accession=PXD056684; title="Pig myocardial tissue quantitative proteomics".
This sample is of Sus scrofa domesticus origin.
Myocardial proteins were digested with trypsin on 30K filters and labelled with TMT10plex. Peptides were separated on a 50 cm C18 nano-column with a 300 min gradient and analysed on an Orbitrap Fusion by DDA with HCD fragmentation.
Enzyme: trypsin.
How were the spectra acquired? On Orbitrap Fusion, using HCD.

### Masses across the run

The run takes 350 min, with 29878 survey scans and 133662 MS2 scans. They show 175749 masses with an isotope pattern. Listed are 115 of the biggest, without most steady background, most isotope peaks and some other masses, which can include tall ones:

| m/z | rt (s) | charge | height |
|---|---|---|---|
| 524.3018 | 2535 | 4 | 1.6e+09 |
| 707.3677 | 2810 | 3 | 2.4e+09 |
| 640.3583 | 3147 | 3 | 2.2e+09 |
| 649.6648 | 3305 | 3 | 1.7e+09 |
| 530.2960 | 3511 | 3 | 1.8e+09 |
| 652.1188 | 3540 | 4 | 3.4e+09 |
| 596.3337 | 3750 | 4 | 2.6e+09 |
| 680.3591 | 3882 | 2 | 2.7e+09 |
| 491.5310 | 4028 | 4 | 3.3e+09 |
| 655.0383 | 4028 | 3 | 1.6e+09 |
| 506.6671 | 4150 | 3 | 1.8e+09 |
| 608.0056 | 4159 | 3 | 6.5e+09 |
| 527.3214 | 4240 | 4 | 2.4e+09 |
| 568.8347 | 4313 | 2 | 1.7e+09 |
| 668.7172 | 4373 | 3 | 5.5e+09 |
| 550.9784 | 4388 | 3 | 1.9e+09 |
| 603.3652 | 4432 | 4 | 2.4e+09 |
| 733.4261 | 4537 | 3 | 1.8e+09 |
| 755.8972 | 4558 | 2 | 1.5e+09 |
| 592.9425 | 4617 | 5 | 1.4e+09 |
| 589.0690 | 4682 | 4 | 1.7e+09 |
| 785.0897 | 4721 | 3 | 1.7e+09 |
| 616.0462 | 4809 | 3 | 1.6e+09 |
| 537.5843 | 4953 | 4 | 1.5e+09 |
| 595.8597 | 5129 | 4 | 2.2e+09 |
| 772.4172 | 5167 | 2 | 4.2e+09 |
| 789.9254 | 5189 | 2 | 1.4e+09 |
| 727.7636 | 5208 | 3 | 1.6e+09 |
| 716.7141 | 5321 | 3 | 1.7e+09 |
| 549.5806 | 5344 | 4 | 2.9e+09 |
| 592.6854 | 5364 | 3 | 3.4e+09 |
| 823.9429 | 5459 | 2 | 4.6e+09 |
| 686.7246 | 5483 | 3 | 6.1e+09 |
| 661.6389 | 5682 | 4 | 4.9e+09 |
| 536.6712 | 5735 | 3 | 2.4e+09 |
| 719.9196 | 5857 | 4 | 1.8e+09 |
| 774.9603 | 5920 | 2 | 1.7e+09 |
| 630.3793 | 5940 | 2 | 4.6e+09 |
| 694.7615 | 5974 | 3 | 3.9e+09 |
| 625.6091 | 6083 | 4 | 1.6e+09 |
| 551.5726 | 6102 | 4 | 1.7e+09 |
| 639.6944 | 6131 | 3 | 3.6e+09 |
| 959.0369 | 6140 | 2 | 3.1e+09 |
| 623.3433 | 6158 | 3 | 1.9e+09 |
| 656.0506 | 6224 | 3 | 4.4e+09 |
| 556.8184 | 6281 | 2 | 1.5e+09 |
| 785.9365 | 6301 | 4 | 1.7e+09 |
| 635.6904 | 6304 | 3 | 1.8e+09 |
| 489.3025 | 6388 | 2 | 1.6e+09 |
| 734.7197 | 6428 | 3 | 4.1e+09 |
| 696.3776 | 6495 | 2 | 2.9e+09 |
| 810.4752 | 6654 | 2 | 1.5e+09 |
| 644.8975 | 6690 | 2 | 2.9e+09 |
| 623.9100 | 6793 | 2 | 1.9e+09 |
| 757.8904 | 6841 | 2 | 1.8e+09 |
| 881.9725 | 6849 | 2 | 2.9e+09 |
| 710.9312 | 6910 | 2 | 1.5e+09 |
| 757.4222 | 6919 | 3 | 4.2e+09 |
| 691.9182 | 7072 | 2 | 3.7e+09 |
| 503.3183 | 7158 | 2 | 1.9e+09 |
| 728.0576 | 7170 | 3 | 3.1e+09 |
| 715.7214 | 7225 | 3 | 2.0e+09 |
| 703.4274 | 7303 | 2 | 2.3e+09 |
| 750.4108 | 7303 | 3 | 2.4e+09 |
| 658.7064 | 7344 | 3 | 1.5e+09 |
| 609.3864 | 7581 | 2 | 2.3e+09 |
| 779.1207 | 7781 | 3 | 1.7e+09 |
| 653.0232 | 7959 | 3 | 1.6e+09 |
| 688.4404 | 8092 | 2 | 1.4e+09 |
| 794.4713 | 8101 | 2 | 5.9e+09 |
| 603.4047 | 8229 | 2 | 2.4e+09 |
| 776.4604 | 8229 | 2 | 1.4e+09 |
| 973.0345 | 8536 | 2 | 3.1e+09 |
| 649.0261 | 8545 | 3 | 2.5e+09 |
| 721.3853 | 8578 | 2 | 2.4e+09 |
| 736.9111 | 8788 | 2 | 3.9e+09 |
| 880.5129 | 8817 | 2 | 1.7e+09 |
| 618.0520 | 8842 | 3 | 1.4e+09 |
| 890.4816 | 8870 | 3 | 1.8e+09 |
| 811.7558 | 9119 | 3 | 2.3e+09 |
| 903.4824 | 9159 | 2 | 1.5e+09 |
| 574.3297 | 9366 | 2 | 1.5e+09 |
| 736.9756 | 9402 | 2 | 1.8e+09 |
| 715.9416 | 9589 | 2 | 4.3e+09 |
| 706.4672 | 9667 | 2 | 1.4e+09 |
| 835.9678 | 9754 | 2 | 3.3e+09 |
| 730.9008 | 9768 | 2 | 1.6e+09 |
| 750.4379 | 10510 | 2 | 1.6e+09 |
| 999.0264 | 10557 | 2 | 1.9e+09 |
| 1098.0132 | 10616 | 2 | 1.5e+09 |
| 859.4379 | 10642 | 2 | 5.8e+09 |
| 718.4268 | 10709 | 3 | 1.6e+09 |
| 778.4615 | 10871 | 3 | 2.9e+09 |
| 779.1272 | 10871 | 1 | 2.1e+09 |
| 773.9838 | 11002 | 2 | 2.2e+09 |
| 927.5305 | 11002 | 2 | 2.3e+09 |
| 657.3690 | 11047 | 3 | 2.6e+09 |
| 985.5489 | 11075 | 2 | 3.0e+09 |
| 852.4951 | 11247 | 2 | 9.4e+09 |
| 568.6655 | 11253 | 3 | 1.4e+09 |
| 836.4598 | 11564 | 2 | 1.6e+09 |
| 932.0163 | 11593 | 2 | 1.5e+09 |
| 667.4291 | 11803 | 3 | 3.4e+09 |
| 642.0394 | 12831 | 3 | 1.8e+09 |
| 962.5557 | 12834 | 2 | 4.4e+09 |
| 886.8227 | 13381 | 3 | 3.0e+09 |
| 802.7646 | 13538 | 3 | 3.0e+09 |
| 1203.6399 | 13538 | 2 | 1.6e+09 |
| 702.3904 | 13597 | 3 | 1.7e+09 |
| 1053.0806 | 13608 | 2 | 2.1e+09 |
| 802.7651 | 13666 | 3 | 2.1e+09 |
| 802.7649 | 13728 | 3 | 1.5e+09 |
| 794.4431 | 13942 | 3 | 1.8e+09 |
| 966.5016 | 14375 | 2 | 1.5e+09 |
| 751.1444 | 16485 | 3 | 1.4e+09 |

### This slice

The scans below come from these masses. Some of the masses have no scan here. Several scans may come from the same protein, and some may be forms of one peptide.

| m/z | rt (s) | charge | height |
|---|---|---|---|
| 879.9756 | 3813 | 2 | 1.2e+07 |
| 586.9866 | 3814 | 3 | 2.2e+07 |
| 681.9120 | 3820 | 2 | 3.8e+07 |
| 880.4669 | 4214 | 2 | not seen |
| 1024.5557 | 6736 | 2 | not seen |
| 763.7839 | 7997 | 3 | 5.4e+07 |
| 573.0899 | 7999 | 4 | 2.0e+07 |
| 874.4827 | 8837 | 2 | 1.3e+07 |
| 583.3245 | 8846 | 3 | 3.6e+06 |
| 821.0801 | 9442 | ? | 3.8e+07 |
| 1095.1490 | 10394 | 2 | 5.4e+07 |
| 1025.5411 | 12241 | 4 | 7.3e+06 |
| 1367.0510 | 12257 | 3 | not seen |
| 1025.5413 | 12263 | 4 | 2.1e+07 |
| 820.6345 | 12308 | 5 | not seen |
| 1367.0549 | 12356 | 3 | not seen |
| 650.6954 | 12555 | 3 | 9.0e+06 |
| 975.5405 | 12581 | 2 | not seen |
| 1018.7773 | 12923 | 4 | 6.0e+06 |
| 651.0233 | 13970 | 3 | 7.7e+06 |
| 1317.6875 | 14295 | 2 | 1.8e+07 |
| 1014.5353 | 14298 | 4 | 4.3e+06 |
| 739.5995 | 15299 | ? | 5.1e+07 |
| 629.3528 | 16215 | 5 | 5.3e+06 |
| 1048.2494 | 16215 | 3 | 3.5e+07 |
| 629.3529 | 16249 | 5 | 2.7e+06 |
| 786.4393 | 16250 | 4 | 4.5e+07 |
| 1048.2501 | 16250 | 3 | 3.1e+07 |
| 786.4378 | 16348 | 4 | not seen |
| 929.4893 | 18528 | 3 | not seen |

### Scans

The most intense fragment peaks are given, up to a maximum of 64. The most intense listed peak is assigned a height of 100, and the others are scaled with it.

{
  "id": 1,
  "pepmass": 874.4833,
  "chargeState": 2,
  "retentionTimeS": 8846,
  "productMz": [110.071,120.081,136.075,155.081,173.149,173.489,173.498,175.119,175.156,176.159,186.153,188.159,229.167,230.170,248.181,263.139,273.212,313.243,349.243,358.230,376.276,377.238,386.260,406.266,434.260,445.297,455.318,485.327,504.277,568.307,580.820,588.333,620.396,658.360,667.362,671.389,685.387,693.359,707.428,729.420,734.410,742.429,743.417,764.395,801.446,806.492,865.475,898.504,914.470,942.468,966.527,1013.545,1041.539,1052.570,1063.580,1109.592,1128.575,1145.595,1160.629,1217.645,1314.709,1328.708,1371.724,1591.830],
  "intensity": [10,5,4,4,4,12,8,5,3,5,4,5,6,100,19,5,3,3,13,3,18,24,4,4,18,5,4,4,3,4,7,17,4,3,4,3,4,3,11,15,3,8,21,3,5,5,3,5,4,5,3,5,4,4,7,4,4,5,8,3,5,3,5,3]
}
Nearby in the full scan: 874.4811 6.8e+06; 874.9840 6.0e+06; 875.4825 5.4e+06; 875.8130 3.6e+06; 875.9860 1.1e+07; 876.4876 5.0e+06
Candidates, best first:
- (tmt)-FGPGPPC(cam)VSK(tmt)PF: 99%
Peak labels: 120.081: imm. F, 230.170: whole tag, 263.139: y2, 349.243: a1, 377.238: b1, 406.266: a2, 434.260: b2, 580.820: y8++, 588.333: b4, 620.396: y3, 685.387: b5, 707.428: y4, 734.410: b10-H2O++, 743.417: b10++, 801.446: internal PC(cam)VSK(tmt), 806.492: y5, 865.475: prec-H2O++, 898.504: internal PPC(cam)VSK(tmt), 914.470: a7, 942.468: b7, 966.527: y6, 1013.545: a8, 1041.539: b8, 1063.580: y7, 1128.575: b9, 1160.629: y8, 1217.645: y9, 1314.709: y10, 1371.724: y11

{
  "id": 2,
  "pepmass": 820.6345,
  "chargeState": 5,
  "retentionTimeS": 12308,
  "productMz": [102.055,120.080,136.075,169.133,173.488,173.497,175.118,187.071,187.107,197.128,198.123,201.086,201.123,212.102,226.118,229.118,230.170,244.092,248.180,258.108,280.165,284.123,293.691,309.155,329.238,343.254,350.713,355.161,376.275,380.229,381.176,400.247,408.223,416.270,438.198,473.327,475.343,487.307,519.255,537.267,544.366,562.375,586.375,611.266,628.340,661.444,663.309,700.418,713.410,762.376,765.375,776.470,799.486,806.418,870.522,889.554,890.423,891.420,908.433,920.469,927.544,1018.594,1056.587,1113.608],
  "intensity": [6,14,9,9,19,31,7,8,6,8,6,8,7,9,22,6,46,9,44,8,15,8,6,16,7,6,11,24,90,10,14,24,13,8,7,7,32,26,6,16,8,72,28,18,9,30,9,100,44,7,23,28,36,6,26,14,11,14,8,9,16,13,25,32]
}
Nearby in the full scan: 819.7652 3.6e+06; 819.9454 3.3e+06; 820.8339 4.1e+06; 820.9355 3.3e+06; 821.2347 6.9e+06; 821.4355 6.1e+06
Candidates, best first:
- (tmt)-VSAVNVAGEGPPGETEPVTVAEPQEPPNVELDVSVK(tmt): 99%
Peak labels: 102.055: imm. E, 169.133: internal PV-CO, 187.071: internal GE, 187.107: internal VS, 197.128: internal PV, 198.123: internal PQ-CO, 201.086: internal AE, 201.123: internal VT, 212.102: internal PN, 226.118: internal PQ, 229.118: internal VE, 230.170: whole tag, 244.092: internal GEG, 258.108: internal QE, 284.123: internal EGP, 309.155: internal PPN, 329.238: b1, 355.161: internal EPQ, 376.275: y1, 380.229: y5-NH3++, 381.176: internal EGPP, 408.223: internal PPNV, 416.270: b2, 438.198: internal EPPN, 475.343: y2, 487.307: b3, 537.267: internal PPNVE, 544.366: y3-H2O, 562.375: y3, 586.375: b4, 611.266: internal PPGETE, 661.444: y4, 663.309: internal PQEPPN, 700.418: b5, 713.410: y11++, 776.470: y5, 799.486: b6, 870.522: b7, 889.554: y6, 927.544: b8, 1018.594: y7, 1056.587: b9, 1113.608: b10

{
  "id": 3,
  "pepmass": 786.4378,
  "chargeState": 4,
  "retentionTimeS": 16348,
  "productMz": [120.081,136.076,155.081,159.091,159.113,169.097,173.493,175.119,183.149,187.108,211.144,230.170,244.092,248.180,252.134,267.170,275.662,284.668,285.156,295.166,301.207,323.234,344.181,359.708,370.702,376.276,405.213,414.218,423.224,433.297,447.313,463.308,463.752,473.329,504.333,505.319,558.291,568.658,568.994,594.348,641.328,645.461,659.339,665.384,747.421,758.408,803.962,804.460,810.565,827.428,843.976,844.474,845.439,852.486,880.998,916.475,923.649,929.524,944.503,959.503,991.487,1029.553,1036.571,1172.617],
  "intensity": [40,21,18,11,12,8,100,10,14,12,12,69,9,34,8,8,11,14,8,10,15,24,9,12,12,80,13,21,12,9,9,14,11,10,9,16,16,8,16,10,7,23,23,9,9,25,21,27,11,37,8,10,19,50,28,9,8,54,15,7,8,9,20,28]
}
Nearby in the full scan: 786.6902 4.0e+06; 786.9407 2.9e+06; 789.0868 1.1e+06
Candidates, best first:
- (tmt)-APC(cam)TVSVLDIPGPPINFVFEDIRK(tmt): 99%
Peak labels: 120.081: imm. F, 155.081: internal PG, 159.113: internal VS-CO, 169.097: internal VS-H2O, 183.149: internal IP-CO, 187.108: internal VS, 211.144: internal IP, 230.170: whole tag, 252.134: internal PGP, 301.207: b1, 323.234: y3++, 376.276: y1, 558.291: b3, 568.658: y12+++, 568.994: y12+++ M+1, 641.328: b4-H2O, 645.461: y3, 659.339: b4, 758.408: b5, 803.962: y11++, 804.460: y11++ M+1, 827.428: b6-H2O, 843.976: y12-NH3++, 844.474: y12-NH3++ M+1, 845.439: b6, 852.486: y12++, 880.998: y13++, 929.524: y14++, 944.503: b7, 1172.617: b9

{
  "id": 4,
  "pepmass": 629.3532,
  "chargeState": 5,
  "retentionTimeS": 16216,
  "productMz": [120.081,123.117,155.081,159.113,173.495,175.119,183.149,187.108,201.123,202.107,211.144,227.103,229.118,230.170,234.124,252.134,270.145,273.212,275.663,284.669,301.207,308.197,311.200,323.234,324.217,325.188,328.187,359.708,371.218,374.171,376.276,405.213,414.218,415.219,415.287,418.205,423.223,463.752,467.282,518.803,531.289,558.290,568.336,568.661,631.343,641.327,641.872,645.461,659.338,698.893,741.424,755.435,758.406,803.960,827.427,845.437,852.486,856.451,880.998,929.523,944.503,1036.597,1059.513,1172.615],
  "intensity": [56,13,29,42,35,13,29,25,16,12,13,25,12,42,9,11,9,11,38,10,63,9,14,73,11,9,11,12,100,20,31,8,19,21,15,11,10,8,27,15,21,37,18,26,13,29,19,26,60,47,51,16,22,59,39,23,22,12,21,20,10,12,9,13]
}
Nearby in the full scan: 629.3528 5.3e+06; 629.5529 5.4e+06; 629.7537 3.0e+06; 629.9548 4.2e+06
The same neutral mass as scan 3, at another charge, but 2 min earlier. The peaks in common include scan 3's y1, y3, y3++, y11++, y12++, y12+++, y13++ and y14++.
Candidates, best first:
- (tmt)-APC(cam)TVSVLDIPGPPINFVFEDIRK(tmt): 99%
Peak labels: 120.081: imm. F, 155.081: internal PG, 159.113: internal VS-CO, 183.149: internal IP-CO, 187.108: internal VS, 201.123: internal TV, 211.144: internal IP, 229.118: internal LD, 230.170: whole tag, 252.134: internal PGP, 273.212: a1, 301.207: b1, 308.197: internal PPI, 323.234: y3++, 325.188: internal PIN, 328.187: internal VLD, 376.276: y1, 415.219: internal SVLD, 518.803: y6++, 558.290: b3, 568.336: y7++, 568.661: y12+++, 631.343: a4, 641.327: b4-H2O, 641.872: y8++, 645.461: y3, 659.338: b4, 698.893: y9++, 755.435: y10++, 758.406: b5, 803.960: y11++, 827.427: b6-H2O, 845.437: b6, 852.486: y12++, 880.998: y13++, 929.523: y14++, 944.503: b7, 1036.597: y6, 1172.615: b9

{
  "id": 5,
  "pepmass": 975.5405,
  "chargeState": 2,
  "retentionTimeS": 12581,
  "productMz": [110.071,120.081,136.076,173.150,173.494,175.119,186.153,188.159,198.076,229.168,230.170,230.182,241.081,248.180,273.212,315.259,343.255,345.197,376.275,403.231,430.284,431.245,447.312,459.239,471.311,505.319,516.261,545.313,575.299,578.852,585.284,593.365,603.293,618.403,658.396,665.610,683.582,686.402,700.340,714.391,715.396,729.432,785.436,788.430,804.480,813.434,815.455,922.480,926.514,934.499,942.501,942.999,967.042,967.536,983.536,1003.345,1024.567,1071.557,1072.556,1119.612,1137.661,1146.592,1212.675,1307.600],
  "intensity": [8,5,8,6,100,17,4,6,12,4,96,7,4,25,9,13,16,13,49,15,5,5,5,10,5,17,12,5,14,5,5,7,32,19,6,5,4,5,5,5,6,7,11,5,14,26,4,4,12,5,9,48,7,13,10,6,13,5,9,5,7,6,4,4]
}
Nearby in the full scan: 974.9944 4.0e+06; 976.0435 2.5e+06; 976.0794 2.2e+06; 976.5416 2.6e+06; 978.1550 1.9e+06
Candidates, best first:
- (tmt)-DNGSPILGYWLEK(tmt): 99%
Peak labels: 136.076: imm. Y, 230.170: whole tag, 345.197: b1, 376.275: y1, 431.245: a2, 459.239: b2, 505.319: y2, 516.261: b3, 575.299: a4, 585.284: b4-H2O, 603.293: b4, 618.403: y3, 700.340: b5, 785.436: a6, 804.480: y4, 813.434: b6, 926.514: b7, 967.536: y5, 983.536: b8, 1024.567: y6, 1146.592: b9

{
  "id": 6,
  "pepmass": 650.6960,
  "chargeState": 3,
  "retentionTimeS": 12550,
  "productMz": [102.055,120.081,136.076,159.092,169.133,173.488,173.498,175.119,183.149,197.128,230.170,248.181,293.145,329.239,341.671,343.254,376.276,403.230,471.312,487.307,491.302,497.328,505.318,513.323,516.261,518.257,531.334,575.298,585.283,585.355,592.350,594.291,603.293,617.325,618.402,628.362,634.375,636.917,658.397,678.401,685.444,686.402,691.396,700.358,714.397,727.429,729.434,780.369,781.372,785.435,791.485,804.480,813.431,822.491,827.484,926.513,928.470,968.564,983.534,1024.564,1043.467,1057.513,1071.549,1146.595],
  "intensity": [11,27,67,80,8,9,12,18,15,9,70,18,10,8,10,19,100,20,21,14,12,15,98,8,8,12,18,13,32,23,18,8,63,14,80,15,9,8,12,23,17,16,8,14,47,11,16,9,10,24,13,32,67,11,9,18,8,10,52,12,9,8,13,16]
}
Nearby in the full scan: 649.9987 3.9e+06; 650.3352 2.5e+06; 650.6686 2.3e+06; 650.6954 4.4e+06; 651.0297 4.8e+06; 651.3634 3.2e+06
Same neutral mass as scan 5, in a different charge state. The peaks in common include that scan's b7, b8, b9, y1, y2, y3, y4 and y6.
Candidates, best first:
- (tmt)-DNGSPILGYWLEK(tmt): 99%
Peak labels: 102.055: imm. E, 136.076: imm. Y, 159.092: imm. W, 230.170: whole tag, 376.276: y1, 487.307: y2-H2O, 505.318: y2, 516.261: b3, 575.298: a4, 585.283: b4-H2O, 603.293: b4, 618.402: y3, 785.435: a6, 804.480: y4, 813.431: b6, 926.513: b7, 983.534: b8, 1024.564: y6, 1146.595: b9
Probable second peptide in the scan: (tmt)-LQNEIEDLM(ox)VDVER, charge 3, m/z 650.00; its peaks: 175.119: y1, 403.230: y3, 471.312: b2, 518.257: y4, 585.355: b3, 617.325: y5, 714.397: b4, 827.484: b5, 1071.549: b7

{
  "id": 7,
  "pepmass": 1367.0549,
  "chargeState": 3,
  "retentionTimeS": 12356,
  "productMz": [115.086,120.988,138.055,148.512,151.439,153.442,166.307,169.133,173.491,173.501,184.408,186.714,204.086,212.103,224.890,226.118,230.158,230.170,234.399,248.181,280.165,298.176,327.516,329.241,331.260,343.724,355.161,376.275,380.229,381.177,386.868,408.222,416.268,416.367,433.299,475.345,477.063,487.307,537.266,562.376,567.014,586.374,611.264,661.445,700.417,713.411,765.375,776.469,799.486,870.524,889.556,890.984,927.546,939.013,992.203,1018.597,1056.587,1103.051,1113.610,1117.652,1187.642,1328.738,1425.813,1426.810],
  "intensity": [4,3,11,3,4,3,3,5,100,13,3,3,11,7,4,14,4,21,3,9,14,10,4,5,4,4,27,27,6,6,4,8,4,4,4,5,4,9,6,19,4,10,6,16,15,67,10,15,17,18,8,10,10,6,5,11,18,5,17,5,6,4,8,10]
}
Same neutral mass as scan 2, at another charge. The peaks in common include that scan's y1, y2, y3, y4, y5, y6, y7 and y11++.
Candidates, best first:
- (tmt)-VSAVNVAGEGPPGETEPVTVAEPQEPPNVELDVSVK(tmt): 99%
Peak labels: 212.103: internal PN, 226.118: internal PQ, 230.170: whole tag, 280.165: internal PVT-H2O, 298.176: internal PVT, 329.241: b1, 355.161: internal EPQ, 376.275: y1, 380.229: y5-NH3++, 381.177: internal EGPP, 408.222: internal PPNV, 416.268: b2, 475.345: y2, 487.307: b3, 537.266: internal PPNVE, 562.376: y3, 586.374: b4, 611.264: internal PPGETE, 661.445: y4, 700.417: b5, 713.411: y11++, 776.469: y5, 799.486: b6, 870.524: b7, 889.556: y6, 927.546: b8, 1018.597: y7, 1056.587: b9, 1113.610: b10, 1425.813: y11, 1426.810: y11 M+1

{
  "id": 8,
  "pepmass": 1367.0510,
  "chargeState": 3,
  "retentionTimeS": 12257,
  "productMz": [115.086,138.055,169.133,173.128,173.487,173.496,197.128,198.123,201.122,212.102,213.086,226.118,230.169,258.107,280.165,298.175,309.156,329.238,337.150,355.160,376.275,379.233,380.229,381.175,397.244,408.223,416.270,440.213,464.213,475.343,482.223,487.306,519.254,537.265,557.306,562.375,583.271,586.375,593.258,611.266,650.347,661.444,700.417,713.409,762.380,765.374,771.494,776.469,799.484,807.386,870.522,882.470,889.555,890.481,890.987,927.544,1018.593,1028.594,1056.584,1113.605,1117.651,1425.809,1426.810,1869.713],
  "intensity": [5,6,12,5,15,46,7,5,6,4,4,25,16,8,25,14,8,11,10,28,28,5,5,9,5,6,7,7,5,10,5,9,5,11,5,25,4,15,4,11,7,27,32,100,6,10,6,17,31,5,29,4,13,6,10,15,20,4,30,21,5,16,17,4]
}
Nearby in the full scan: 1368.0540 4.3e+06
Same neutral mass as scan 2, at another charge. Recurring here: scan 2's y1, y2, y3, y4, y5, y6, y7 and y11++.
Candidates, best first:
- (tmt)-VSAVNVAGEGPPGETEPVTVAEPQEPPNVELDVSVK(tmt): 99%
Peak labels: 169.133: internal PV-CO, 173.128: internal VT-CO, 197.128: internal PV, 198.123: internal PQ-CO, 201.122: internal VT, 212.102: internal PN, 226.118: internal PQ, 230.169: whole tag, 258.107: internal QE, 280.165: internal PVT-H2O, 298.175: internal PVT, 309.156: internal PPN, 329.238: b1, 337.150: internal EPQ-H2O, 355.160: internal EPQ, 376.275: y1, 380.229: y5-NH3++, 381.175: internal EGPP, 397.244: internal PVTV, 408.223: internal PPNV, 416.270: b2, 440.213: internal PNVE, 475.343: y2, 482.223: internal PPGET, 487.306: b3, 537.265: internal PPNVE, 562.375: y3, 586.375: b4, 611.266: internal PPGETE, 650.347: internal PPNVEL, 661.444: y4, 700.417: b5, 713.409: y11++, 771.494: a6, 776.469: y5, 799.484: b6, 870.522: b7, 889.555: y6, 890.481: y14++, 890.987: y14++ M+1, 927.544: b8, 1018.593: y7, 1028.594: a9, 1056.584: b9, 1113.605: b10, 1425.809: y11, 1426.810: y11 M+1

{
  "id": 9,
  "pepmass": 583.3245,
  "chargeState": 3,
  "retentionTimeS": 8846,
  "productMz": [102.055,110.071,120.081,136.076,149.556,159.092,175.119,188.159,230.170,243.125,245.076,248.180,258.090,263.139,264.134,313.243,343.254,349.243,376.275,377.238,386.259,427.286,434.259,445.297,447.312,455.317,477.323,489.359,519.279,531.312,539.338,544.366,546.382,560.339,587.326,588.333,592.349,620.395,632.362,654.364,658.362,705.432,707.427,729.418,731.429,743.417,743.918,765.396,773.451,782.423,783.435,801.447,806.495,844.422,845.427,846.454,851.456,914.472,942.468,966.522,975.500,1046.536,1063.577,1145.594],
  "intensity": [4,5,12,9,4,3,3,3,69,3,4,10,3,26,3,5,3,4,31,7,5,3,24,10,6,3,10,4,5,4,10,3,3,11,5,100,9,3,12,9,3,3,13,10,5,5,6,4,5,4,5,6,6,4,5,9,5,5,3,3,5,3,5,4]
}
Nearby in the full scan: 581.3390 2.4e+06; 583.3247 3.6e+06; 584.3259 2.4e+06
Same neutral mass as scan 1, at another charge and at about the same time. Recurring here: scan 1's b7, b10++, y2, y3, y4, y5, y6 and y7.
Candidates, best first:
- (tmt)-FGPGPPC(cam)VSK(tmt)PF: 99%
Peak labels: 120.081: imm. F, 230.170: whole tag, 263.139: y2, 349.243: a1, 377.238: b1, 434.259: b2, 531.312: b3, 544.366: internal VSK(tmt), 560.339: a4, 588.333: b4, 620.395: y3, 707.427: y4, 743.417: b10++, 743.918: b10++ M+1, 783.435: b11-NH3++, 801.447: internal PC(cam)VSK(tmt), 806.495: y5, 914.472: a7, 942.468: b7, 966.522: y6, 1063.577: y7

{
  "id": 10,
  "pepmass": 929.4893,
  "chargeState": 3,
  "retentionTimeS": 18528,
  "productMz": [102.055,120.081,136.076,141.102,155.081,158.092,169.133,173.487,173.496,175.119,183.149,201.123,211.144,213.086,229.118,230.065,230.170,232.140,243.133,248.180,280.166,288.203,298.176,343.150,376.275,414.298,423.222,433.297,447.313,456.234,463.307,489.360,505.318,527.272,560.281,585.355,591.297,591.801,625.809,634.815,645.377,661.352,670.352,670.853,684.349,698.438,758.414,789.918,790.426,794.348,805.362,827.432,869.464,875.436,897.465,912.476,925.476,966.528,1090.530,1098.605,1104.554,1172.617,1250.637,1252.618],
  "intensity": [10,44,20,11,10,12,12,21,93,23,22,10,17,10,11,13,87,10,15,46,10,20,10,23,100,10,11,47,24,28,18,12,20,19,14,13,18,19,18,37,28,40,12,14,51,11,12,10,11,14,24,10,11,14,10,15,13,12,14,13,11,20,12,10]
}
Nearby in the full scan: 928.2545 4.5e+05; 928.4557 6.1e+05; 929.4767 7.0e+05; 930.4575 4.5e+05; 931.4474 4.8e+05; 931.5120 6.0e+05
Candidates, best first:
- (tmt)-APC(cam)TVSVLDIPGPPIN(deam)FVFEDIR: 75%
Peak labels: 102.055: imm. E, 120.081: imm. F, 158.092: y1-NH3, 175.119: y1, 230.170: whole tag, 288.203: y2, 827.432: b6-H2O, 925.476: y7, 1172.617: b9, 1250.637: y10

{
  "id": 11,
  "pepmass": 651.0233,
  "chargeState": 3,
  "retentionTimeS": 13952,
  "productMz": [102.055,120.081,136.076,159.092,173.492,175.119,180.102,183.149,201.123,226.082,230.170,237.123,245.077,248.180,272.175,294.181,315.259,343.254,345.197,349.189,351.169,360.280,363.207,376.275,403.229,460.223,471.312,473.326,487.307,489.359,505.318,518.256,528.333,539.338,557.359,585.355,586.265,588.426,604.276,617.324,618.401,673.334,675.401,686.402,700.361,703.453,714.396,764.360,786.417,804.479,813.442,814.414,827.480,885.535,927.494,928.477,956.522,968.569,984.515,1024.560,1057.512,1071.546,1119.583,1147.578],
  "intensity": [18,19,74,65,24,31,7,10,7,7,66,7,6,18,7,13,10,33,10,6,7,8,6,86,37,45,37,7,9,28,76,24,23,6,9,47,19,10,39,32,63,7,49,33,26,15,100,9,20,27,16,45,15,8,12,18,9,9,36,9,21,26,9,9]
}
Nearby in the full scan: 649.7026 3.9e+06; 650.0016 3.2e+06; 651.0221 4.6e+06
Relative to scan 5, the neutral mass is about 0.98 Da heavier. Shared peaks include scan 5's b1, y1, y2, y3, y4 and y6. Shifted by that mass: that scan's b2 to 460.223, b4 to 604.276, b6 to 814.414, b7 to 927.494, b8 to 984.515.
Candidates, best first:
- (tmt)-DN(deam)GSPILGYWLEK(tmt): 99%
Peak labels: 102.055: imm. E, 136.076: imm. Y, 159.092: imm. W, 230.170: whole tag, 345.197: b1, 376.275: y1, 460.223: b2, 487.307: y2-H2O, 505.318: y2, 586.265: b4-H2O, 604.276: b4, 618.401: y3, 786.417: a6, 804.479: y4, 814.414: b6, 927.494: b7, 956.522: a8, 984.515: b8, 1024.560: y6, 1119.583: a9, 1147.578: b9

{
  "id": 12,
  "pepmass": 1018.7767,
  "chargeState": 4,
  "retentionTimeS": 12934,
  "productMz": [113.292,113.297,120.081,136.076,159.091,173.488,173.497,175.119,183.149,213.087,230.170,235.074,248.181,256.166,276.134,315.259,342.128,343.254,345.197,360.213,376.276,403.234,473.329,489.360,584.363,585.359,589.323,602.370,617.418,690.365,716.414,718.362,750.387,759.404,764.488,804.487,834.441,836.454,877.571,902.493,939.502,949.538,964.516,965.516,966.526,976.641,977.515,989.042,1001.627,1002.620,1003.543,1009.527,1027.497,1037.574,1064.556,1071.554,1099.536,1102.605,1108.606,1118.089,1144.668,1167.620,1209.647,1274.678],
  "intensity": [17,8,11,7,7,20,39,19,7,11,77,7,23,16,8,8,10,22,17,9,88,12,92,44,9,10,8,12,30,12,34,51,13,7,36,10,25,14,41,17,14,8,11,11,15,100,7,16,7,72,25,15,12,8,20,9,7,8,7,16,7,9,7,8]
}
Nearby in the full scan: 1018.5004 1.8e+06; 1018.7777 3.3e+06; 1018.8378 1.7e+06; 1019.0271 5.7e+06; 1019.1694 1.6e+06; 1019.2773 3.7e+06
Candidates, best first:
- (tmt)-DPFEPPDAPDK(tmt)PIVEEVTSNSM(ox)VVTWNEPK(tmt) picked at isotope +1: 95%
Peak labels: 120.081: imm. F, 159.091: imm. W, 230.170: whole tag, 345.197: b1, 376.276: y1, 473.329: y2, 584.363: y3-H2O, 589.323: b3, 602.370: y3, 690.365: a4, 716.414: y4, 718.362: b4, 834.441: b11++, 902.493: y5, 939.502: b13++, 989.042: b14++, 1003.543: y6, 1027.497: b7, 1102.605: y7, 1118.089: b16++, 1167.620: b17++

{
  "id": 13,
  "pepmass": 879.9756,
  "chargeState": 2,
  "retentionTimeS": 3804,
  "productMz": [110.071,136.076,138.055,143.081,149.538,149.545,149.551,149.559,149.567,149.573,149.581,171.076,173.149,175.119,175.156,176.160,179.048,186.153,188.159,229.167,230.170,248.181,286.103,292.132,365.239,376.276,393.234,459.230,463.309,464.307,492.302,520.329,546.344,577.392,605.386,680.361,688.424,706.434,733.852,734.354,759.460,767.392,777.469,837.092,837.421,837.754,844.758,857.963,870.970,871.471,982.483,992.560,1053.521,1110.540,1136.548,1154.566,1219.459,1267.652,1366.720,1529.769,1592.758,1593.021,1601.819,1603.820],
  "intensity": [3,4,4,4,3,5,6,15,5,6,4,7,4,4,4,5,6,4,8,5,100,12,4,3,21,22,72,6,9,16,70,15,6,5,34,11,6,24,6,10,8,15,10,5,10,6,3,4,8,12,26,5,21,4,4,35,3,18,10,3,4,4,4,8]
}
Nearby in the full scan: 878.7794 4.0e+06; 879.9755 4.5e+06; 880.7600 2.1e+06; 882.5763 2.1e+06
Candidates, best first:
- (tmt)-YVITATNSC(cam)GSK(tmt): 99%
Peak labels: 136.076: imm. Y, 230.170: whole tag, 365.239: a1, 376.276: y1, 393.234: b1, 463.309: y2, 464.307: a2, 492.302: b2, 520.329: y3, 577.392: a3, 605.386: b3, 680.361: y4, 688.424: b4-H2O, 706.434: b4, 759.460: b5-H2O, 767.392: y5, 777.469: b5, 870.970: prec-H2O++, 871.471: prec-NH3++, 982.483: y7, 992.560: b7, 1053.521: y8, 1136.548: y9-H2O, 1154.566: y9, 1267.652: y10, 1366.720: y11

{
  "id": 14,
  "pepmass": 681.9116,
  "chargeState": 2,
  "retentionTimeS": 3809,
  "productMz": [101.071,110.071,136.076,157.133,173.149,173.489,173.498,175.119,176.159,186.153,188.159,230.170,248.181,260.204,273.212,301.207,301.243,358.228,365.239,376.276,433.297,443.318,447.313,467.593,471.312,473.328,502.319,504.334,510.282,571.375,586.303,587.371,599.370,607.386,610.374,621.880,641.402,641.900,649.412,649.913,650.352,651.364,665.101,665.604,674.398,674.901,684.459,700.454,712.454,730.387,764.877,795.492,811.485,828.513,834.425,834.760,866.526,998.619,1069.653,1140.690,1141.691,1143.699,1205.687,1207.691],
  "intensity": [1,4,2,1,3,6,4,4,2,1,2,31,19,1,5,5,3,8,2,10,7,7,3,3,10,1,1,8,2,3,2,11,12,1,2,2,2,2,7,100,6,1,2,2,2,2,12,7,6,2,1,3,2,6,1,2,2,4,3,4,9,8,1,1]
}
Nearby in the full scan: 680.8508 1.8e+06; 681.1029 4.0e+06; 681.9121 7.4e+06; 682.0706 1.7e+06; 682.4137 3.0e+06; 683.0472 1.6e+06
Candidates, best first:
- (tmt)-AGIQIM(ox)AGK(tmt): 99%
Peak labels: 101.071: imm. Q, 230.170: whole tag, 273.212: a1, 301.207: b1, 358.228: b2, 376.276: y1, 433.297: y2, 443.318: a3, 471.312: b3, 504.334: y3, 571.375: a4, 587.371: y4-CH4SO, 599.370: b4, 649.913: prec-CH4SO++, 651.364: y4, 684.459: a5, 700.454: y5-CH4SO, 712.454: b5, 795.492: b6-CH4SO, 828.513: y6-CH4SO, 866.526: b7-CH4SO, 998.619: y8-CH4SO

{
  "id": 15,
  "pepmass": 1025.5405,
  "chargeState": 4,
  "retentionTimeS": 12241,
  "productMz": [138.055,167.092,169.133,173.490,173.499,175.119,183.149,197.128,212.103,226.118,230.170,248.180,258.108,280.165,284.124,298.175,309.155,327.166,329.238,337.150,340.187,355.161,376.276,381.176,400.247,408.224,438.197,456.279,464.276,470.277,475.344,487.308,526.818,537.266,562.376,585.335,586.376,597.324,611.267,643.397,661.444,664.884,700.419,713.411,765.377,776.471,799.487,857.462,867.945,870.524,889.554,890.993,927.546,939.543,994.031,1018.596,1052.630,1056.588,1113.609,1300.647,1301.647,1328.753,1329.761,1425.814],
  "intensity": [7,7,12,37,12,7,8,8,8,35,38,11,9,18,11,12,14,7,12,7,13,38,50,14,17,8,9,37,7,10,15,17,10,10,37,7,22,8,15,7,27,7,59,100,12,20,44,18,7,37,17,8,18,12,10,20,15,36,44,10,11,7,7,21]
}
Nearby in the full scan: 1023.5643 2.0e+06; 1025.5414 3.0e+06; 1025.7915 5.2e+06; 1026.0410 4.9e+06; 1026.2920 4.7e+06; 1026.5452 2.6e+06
Same neutral mass as scan 8, at another charge and at about the same time. Shared peaks include scan 8's y2, y3, y4, y5, y6, y7, y11 and y11++.
Candidates, best first:
- (tmt)-VSAVNVAGEGPPGETEPVTVAEPQEPPNVELDVSVK(tmt): 99%
Peak labels: 169.133: internal PV-CO, 197.128: internal PV, 212.103: internal PN, 226.118: internal PQ, 230.170: whole tag, 258.108: internal QE, 280.165: internal PVT-H2O, 284.124: internal EGP, 298.175: internal PVT, 309.155: internal PPN, 329.238: b1, 337.150: internal EPQ-H2O, 355.161: internal EPQ, 376.276: y1, 381.176: internal EGPP, 408.224: internal PPNV, 438.197: internal EPPN, 475.344: y2, 487.308: b3, 537.266: internal PPNVE, 562.376: y3, 586.376: b4, 597.324: internal PVTVAE, 611.267: internal PPGETE, 661.444: y4, 664.884: y10++, 700.419: b5, 713.411: y11++, 776.471: y5, 799.487: b6, 870.524: b7, 889.554: y6, 927.546: b8, 1018.596: y7, 1056.588: b9, 1113.609: b10, 1328.753: y10, 1329.761: y10 M+1, 1425.814: y11

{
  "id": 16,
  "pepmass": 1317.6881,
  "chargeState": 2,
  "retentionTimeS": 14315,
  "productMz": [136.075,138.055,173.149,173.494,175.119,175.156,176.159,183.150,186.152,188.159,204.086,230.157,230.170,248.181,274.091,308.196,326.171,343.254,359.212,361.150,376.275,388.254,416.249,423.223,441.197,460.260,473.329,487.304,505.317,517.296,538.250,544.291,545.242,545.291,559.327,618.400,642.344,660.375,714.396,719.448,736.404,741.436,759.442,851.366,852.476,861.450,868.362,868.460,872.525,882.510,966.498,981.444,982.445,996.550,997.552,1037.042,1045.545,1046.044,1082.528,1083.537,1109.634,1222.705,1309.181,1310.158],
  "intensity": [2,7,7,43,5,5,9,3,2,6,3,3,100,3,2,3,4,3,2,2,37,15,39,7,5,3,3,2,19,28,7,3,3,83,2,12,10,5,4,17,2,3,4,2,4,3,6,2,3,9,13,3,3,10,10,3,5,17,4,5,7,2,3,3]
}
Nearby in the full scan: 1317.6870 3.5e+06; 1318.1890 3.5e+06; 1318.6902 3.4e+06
Candidates, best first:
- (tmt)-WEPPLDDGGSEIINYTLEK(tmt): 99%
Peak labels: 136.075: imm. Y, 230.170: whole tag, 308.196: internal PPL, 326.171: internal PLD, 376.275: y1, 388.254: a1, 416.249: b1, 423.223: internal PPLD, 441.197: internal PLDD, 487.304: y2-H2O, 505.317: y2, 517.296: a2, 538.250: internal PPLDD, 545.291: b2, 618.400: y3, 642.344: b3, 719.448: y4, 852.476: b5, 882.510: y5, 996.550: y6, 997.552: y6 M+1, 1045.545: y17++, 1082.528: b7, 1109.634: y7, 1309.181: prec-NH3++

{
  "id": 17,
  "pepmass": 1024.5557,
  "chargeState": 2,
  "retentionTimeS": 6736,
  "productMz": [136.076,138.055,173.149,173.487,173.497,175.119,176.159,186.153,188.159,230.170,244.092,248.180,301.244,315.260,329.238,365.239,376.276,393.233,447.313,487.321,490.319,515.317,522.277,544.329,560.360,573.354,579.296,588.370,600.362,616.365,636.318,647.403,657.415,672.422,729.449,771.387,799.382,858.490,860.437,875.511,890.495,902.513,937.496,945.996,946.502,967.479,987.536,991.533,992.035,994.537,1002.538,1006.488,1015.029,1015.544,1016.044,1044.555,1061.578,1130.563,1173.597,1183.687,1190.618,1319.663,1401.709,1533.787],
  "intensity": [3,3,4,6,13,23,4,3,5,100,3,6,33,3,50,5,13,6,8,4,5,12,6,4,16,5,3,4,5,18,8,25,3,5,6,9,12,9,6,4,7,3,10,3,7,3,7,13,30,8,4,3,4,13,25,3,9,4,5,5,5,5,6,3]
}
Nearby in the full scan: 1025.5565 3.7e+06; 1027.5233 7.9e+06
Candidates, best first:
- (tmt)-VWTIEEGELDK(tmt)DR: 99%
Peak labels: 175.119: y1, 230.170: whole tag, 301.244: a1, 329.238: b1, 487.321: a2, 515.317: b2, 588.370: a3, 616.365: b3, 647.403: y3, 729.449: b4, 858.490: b5, 860.437: y12++, 875.511: y5, 937.496: b12++, 987.536: b6, 1015.544: prec-H2O++, 1016.044: prec-NH3++, 1044.555: b7, 1061.578: y7, 1173.597: b8, 1190.618: y8, 1319.663: y9, 1401.709: b10, 1533.787: y11

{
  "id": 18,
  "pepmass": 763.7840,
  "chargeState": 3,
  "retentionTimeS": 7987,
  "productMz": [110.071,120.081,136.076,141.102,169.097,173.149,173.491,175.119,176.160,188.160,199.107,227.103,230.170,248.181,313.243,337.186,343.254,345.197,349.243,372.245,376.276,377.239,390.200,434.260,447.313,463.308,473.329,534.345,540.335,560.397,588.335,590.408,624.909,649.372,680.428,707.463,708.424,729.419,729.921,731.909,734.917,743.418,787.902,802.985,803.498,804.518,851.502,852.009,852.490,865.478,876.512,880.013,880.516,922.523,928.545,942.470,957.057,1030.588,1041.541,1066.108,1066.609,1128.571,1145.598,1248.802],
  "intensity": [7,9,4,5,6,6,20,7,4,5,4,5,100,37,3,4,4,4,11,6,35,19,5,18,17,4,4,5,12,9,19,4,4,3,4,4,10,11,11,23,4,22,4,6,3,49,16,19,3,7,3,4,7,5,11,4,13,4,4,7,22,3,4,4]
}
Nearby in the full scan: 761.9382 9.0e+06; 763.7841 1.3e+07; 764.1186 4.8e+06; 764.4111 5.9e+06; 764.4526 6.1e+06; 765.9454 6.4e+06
Against scan 1, this peptide measures about 541.38 Da heavier. The peaks in common include scan 1's b1, b2, b4, b7, b8, b9 and b10++. Moved by the same mass, divided by the ion's charge: that scan's y2 to 804.518 (y5 here), y4 to 1248.802 (y7 here), y8++ to 851.502 (y11++ here).
Candidates, best first:
- (tmt)-FGPGPPC(cam)VSK(tmt)PFIAK(tmt): 99%
Peak labels: 120.081: imm. F, 230.170: whole tag, 349.243: a1, 376.276: y1, 377.239: b1, 434.260: b2, 447.313: y2, 560.397: y3, 588.335: b4, 624.909: y7++, 707.463: y4, 743.418: b10++, 802.985: y10++, 804.518: y5, 851.502: y11++, 852.009: y11++ M+1, 865.478: b12++, 880.013: y12++, 880.516: y12++ M+1, 928.545: y13++, 942.470: b7, 957.057: y14++, 1041.541: b8, 1128.571: b9, 1248.802: y7

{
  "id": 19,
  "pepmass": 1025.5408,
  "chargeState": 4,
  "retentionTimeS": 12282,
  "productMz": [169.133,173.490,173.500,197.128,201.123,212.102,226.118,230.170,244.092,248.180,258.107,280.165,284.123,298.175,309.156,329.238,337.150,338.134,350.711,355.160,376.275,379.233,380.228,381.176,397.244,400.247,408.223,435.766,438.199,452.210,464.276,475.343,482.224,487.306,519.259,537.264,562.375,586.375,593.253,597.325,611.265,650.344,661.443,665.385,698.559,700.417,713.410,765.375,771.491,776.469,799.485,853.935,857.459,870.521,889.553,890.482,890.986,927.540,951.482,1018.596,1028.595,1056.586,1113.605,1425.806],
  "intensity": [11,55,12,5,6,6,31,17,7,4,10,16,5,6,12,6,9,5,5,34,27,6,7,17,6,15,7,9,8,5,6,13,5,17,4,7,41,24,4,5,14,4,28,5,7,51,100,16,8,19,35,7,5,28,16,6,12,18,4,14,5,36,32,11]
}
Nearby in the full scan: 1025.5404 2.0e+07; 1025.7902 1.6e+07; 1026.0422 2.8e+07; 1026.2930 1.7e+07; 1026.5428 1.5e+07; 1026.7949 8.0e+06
Same precursor as scan 15. The peaks in common include scan 15's y2, y3, y4, y5, y6, y7, y11 and y11++.
Candidates, best first:
- (tmt)-VSAVNVAGEGPPGETEPVTVAEPQEPPNVELDVSVK(tmt): 99%
Peak labels: 169.133: internal PV-CO, 197.128: internal PV, 201.123: internal VT, 212.102: internal PN, 226.118: internal PQ, 230.170: whole tag, 244.092: internal GEG, 258.107: internal QE, 280.165: internal PVT-H2O, 284.123: internal EGP, 298.175: internal PVT, 309.156: internal PPN, 329.238: b1, 337.150: internal EPQ-H2O, 355.160: internal EPQ, 376.275: y1, 380.228: y5-NH3++, 381.176: internal EGPP, 397.244: internal PVTV, 408.223: internal PPNV, 438.199: internal EPPN, 452.210: internal PQEP, 475.343: y2, 482.224: internal PPGET, 487.306: b3, 537.264: internal PPNVE, 562.375: y3, 586.375: b4, 597.325: internal PVTVAE, 611.265: internal PPGETE, 661.443: y4, 700.417: b5, 713.410: y11++, 771.491: a6, 776.469: y5, 799.485: b6, 870.521: b7, 889.553: y6, 890.482: y14++, 890.986: y14++ M+1, 927.540: b8, 1018.596: y7, 1028.595: a9, 1056.586: b9, 1113.605: b10, 1425.806: y11

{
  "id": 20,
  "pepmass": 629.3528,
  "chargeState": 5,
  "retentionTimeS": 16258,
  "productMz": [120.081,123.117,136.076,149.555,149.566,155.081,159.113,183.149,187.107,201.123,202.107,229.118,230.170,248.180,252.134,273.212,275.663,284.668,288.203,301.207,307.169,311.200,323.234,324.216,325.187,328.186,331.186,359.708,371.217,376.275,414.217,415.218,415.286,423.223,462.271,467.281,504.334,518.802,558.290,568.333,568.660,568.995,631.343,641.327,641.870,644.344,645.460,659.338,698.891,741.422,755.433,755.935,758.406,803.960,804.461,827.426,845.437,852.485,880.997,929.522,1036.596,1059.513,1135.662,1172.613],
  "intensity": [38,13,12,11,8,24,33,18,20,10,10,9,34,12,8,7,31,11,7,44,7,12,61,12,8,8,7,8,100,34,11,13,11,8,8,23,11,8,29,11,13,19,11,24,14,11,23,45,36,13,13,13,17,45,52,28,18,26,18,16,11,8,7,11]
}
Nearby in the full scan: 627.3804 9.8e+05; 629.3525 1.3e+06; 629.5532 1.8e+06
The same precursor as scan 4. Shared peaks include that scan's y8++, y9++, y10++, y11++, y12++, y12+++, y13++ and y14++.
Candidates, best first:
- (tmt)-APC(cam)TVSVLDIPGPPINFVFEDIRK(tmt): 99%
Peak labels: 120.081: imm. F, 155.081: internal PG, 159.113: internal VS-CO, 187.107: internal VS, 201.123: internal TV, 229.118: internal LD, 230.170: whole tag, 252.134: internal PGP, 273.212: a1, 301.207: b1, 323.234: y3++, 325.187: internal PIN, 328.186: internal VLD, 376.275: y1, 415.218: internal SVLD, 462.271: internal PGPPI, 518.802: y6++, 558.290: b3, 568.333: y7++, 568.660: y12+++, 568.995: y12+++ M+1, 631.343: a4, 641.327: b4-H2O, 641.870: y8++, 645.460: y3, 659.338: b4, 698.891: y9++, 755.433: y10++, 755.935: y10++ M+1, 758.406: b5, 803.960: y11++, 804.461: y11++ M+1, 827.426: b6-H2O, 845.437: b6, 852.485: y12++, 880.997: y13++, 929.522: y14++, 1036.596: y6, 1135.662: y7, 1172.613: b9

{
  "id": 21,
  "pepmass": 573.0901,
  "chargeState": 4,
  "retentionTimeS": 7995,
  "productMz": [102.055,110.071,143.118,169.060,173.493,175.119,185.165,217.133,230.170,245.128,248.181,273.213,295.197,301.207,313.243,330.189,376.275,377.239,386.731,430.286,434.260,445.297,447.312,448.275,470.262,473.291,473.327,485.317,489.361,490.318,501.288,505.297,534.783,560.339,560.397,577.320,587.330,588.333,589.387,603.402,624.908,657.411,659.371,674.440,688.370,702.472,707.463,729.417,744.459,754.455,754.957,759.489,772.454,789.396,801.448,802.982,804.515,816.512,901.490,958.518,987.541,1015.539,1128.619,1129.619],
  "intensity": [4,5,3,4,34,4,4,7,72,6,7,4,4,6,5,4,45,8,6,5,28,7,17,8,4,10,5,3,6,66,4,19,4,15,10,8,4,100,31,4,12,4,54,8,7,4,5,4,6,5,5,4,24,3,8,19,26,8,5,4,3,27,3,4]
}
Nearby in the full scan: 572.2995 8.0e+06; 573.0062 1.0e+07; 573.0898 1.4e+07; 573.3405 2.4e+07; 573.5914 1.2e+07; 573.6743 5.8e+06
Same neutral mass as scan 18, in a different charge state and at about the same time. Recurring here: scan 18's b4, y1, y2, y3, y4, y5, y7++ and y10++.
Candidates, best first:
- (tmt)-FGPGPPC(cam)VSK(tmt)PFIAK(tmt): 99%
Peak labels: 230.170: whole tag, 376.275: y1, 377.239: b1, 430.286: y2-NH3, 434.260: b2, 447.312: y2, 560.339: a4, 560.397: y3, 588.333: b4, 624.908: y7++, 674.440: y8++, 707.463: y4, 754.455: y9++, 754.957: y9++ M+1, 801.448: internal PC(cam)VSK(tmt), 802.982: y10++, 804.515: y5

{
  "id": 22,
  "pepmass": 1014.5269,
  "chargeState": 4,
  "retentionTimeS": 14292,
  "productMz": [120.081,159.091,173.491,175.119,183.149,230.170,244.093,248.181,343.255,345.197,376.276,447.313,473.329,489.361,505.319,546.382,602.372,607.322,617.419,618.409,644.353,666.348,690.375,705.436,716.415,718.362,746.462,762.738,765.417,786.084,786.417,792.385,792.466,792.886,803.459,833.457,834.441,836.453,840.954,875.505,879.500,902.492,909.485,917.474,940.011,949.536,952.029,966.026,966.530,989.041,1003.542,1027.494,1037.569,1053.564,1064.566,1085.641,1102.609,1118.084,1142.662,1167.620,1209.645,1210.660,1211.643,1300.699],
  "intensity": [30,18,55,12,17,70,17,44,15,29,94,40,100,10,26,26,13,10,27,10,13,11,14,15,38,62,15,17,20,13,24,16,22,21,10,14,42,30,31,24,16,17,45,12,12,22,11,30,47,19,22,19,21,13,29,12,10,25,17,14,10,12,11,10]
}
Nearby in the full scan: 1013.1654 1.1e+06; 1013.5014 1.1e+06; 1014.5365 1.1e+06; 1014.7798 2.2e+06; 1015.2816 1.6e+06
Candidates, best first:
- (tmt)-DPFEPPDAPDK(tmt)PIVEEVTSNSMVVTWNEPK(tmt): 99%
Peak labels: 120.081: imm. F, 159.091: imm. W, 230.170: whole tag, 345.197: b1, 376.276: y1, 473.329: y2, 602.372: y3, 716.415: y4, 718.362: b4, 834.441: b11++, 902.492: y5, 989.041: b14++, 1003.542: y6, 1027.494: b7, 1053.564: b15++, 1102.609: y7, 1118.084: b16++, 1167.620: b17++

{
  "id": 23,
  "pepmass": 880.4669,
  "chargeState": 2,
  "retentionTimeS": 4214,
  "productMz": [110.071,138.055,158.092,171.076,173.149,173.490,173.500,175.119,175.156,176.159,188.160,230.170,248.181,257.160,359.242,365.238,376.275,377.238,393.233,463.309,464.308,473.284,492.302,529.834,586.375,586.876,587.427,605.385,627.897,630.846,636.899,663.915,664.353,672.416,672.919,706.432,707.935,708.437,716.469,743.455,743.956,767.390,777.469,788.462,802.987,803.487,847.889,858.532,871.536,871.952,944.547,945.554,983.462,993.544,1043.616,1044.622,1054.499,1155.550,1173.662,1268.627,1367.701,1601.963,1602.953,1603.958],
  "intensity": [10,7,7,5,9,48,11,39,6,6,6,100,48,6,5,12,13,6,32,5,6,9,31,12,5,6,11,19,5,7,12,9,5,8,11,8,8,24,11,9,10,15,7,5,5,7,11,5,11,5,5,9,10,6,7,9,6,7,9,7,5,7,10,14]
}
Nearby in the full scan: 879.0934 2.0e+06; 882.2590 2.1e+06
Relative to scan 13, this peptide measures about 0.98 Da heavier. Recurring here: that scan's b1, b2, b3, b4, b5, y1, y2 and y5. Moved by the same mass: scan 13's b7 to 993.544, y7 to 983.462, y8 to 1054.499, y9 to 1155.550, y10 to 1268.627.
Candidates, best first:
- (tmt)-YVITATN(deam)SC(cam)GSK(tmt): 98%
Peak labels: 230.170: whole tag, 365.238: a1, 376.275: y1, 393.233: b1, 463.309: y2, 464.308: a2, 492.302: b2, 605.385: b3, 706.432: b4, 767.390: y5, 777.469: b5, 871.952: prec-NH3++, 983.462: y7, 993.544: b7, 1054.499: y8, 1155.550: y9, 1268.627: y10, 1367.701: y11

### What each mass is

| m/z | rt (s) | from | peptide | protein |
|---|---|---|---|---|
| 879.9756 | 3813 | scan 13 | (tmt)-YVITATNSC(cam)GSK(tmt) | Titin (A0A8D1CN76) |
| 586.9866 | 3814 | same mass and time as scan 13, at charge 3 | (tmt)-YVITATNSC(cam)GSK(tmt) | Titin (A0A8D1CN76) |
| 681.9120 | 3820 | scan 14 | (tmt)-AGIQIM(ox)AGK(tmt) | Titin (A0A8D1CN76) |
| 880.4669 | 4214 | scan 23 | (tmt)-YVITATN(deam)SC(cam)GSK(tmt) | Titin (A0A8D1CN76) |
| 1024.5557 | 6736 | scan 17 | (tmt)-VWTIEEGELDK(tmt)DR | Titin (A0A8D1CN76) |
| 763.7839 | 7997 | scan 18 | (tmt)-FGPGPPC(cam)VSK(tmt)PFIAK(tmt) | Titin (A0A8D1CN76) |
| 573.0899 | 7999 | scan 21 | (tmt)-FGPGPPC(cam)VSK(tmt)PFIAK(tmt) | Titin (A0A8D1CN76) |
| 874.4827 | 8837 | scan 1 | (tmt)-FGPGPPC(cam)VSK(tmt)PF | Titin (A0A8D1CN76) |
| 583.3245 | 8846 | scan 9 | (tmt)-FGPGPPC(cam)VSK(tmt)PF | Titin (A0A8D1CN76) |
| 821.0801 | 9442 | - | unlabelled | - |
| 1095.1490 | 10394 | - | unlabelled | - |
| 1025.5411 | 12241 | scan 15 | (tmt)-VSAVNVAGEGPPGETEPVTVAEPQEPPNVELDVSVK(tmt) | Titin (A0A8D1CN76) |
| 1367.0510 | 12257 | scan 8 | (tmt)-VSAVNVAGEGPPGETEPVTVAEPQEPPNVELDVSVK(tmt) | Titin (A0A8D1CN76) |
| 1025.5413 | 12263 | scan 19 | (tmt)-VSAVNVAGEGPPGETEPVTVAEPQEPPNVELDVSVK(tmt) | Titin (A0A8D1CN76) |
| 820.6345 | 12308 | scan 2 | (tmt)-VSAVNVAGEGPPGETEPVTVAEPQEPPNVELDVSVK(tmt) | Titin (A0A8D1CN76) |
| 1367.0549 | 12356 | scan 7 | (tmt)-VSAVNVAGEGPPGETEPVTVAEPQEPPNVELDVSVK(tmt) | Titin (A0A8D1CN76) |
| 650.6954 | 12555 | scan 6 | (tmt)-DNGSPILGYWLEK(tmt) | Titin (A0A8D1CN76) |
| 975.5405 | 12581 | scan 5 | (tmt)-DNGSPILGYWLEK(tmt) | Titin (A0A8D1CN76) |
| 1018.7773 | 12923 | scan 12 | (tmt)-DPFEPPDAPDK(tmt)PIVEEVTSNSM(ox)VVTWNEPK(tmt) picked at isotope +1 | Titin (A0A8D1CN76) |
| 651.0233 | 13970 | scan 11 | (tmt)-DN(deam)GSPILGYWLEK(tmt) | Titin (A0A8D1CN76) |
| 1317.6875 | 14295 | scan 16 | (tmt)-WEPPLDDGGSEIINYTLEK(tmt) | Titin (A0A8D1CN76) |
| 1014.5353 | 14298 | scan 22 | (tmt)-DPFEPPDAPDK(tmt)PIVEEVTSNSMVVTWNEPK(tmt) | Titin (A0A8D1CN76) |
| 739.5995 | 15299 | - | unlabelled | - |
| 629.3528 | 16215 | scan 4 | (tmt)-APC(cam)TVSVLDIPGPPINFVFEDIRK(tmt) | Titin (A0A8D1CN76) |
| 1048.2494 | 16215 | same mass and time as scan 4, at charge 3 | (tmt)-APC(cam)TVSVLDIPGPPINFVFEDIRK(tmt) | Titin (A0A8D1CN76) |
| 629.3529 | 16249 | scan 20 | (tmt)-APC(cam)TVSVLDIPGPPINFVFEDIRK(tmt) | Titin (A0A8D1CN76) |
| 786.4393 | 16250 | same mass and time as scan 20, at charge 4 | (tmt)-APC(cam)TVSVLDIPGPPINFVFEDIRK(tmt) | Titin (A0A8D1CN76) |
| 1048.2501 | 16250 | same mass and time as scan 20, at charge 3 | (tmt)-APC(cam)TVSVLDIPGPPINFVFEDIRK(tmt) | Titin (A0A8D1CN76) |
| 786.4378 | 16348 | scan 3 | (tmt)-APC(cam)TVSVLDIPGPPINFVFEDIRK(tmt) | Titin (A0A8D1CN76) |
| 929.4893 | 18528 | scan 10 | (tmt)-APC(cam)TVSVLDIPGPPIN(deam)FVFEDIR (uncertain) | Titin (A0A8D1CN76), if the peptide is right |

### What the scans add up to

- Scans 1, 2, 3, 4, 5, 6, 7, 8, 9, 11, 12, 13, 14, 15, 16, 17, 18, 19, 20, 21, 22 and 23: 10 peptides of Titin (A0A8D1CN76). These scans cover residues 8389-8412, 8419-8437, 8480-8537, 8673-8717, 8734-8746 and 8771-8782 of its 27023 residues. Scan 10 may belong here too.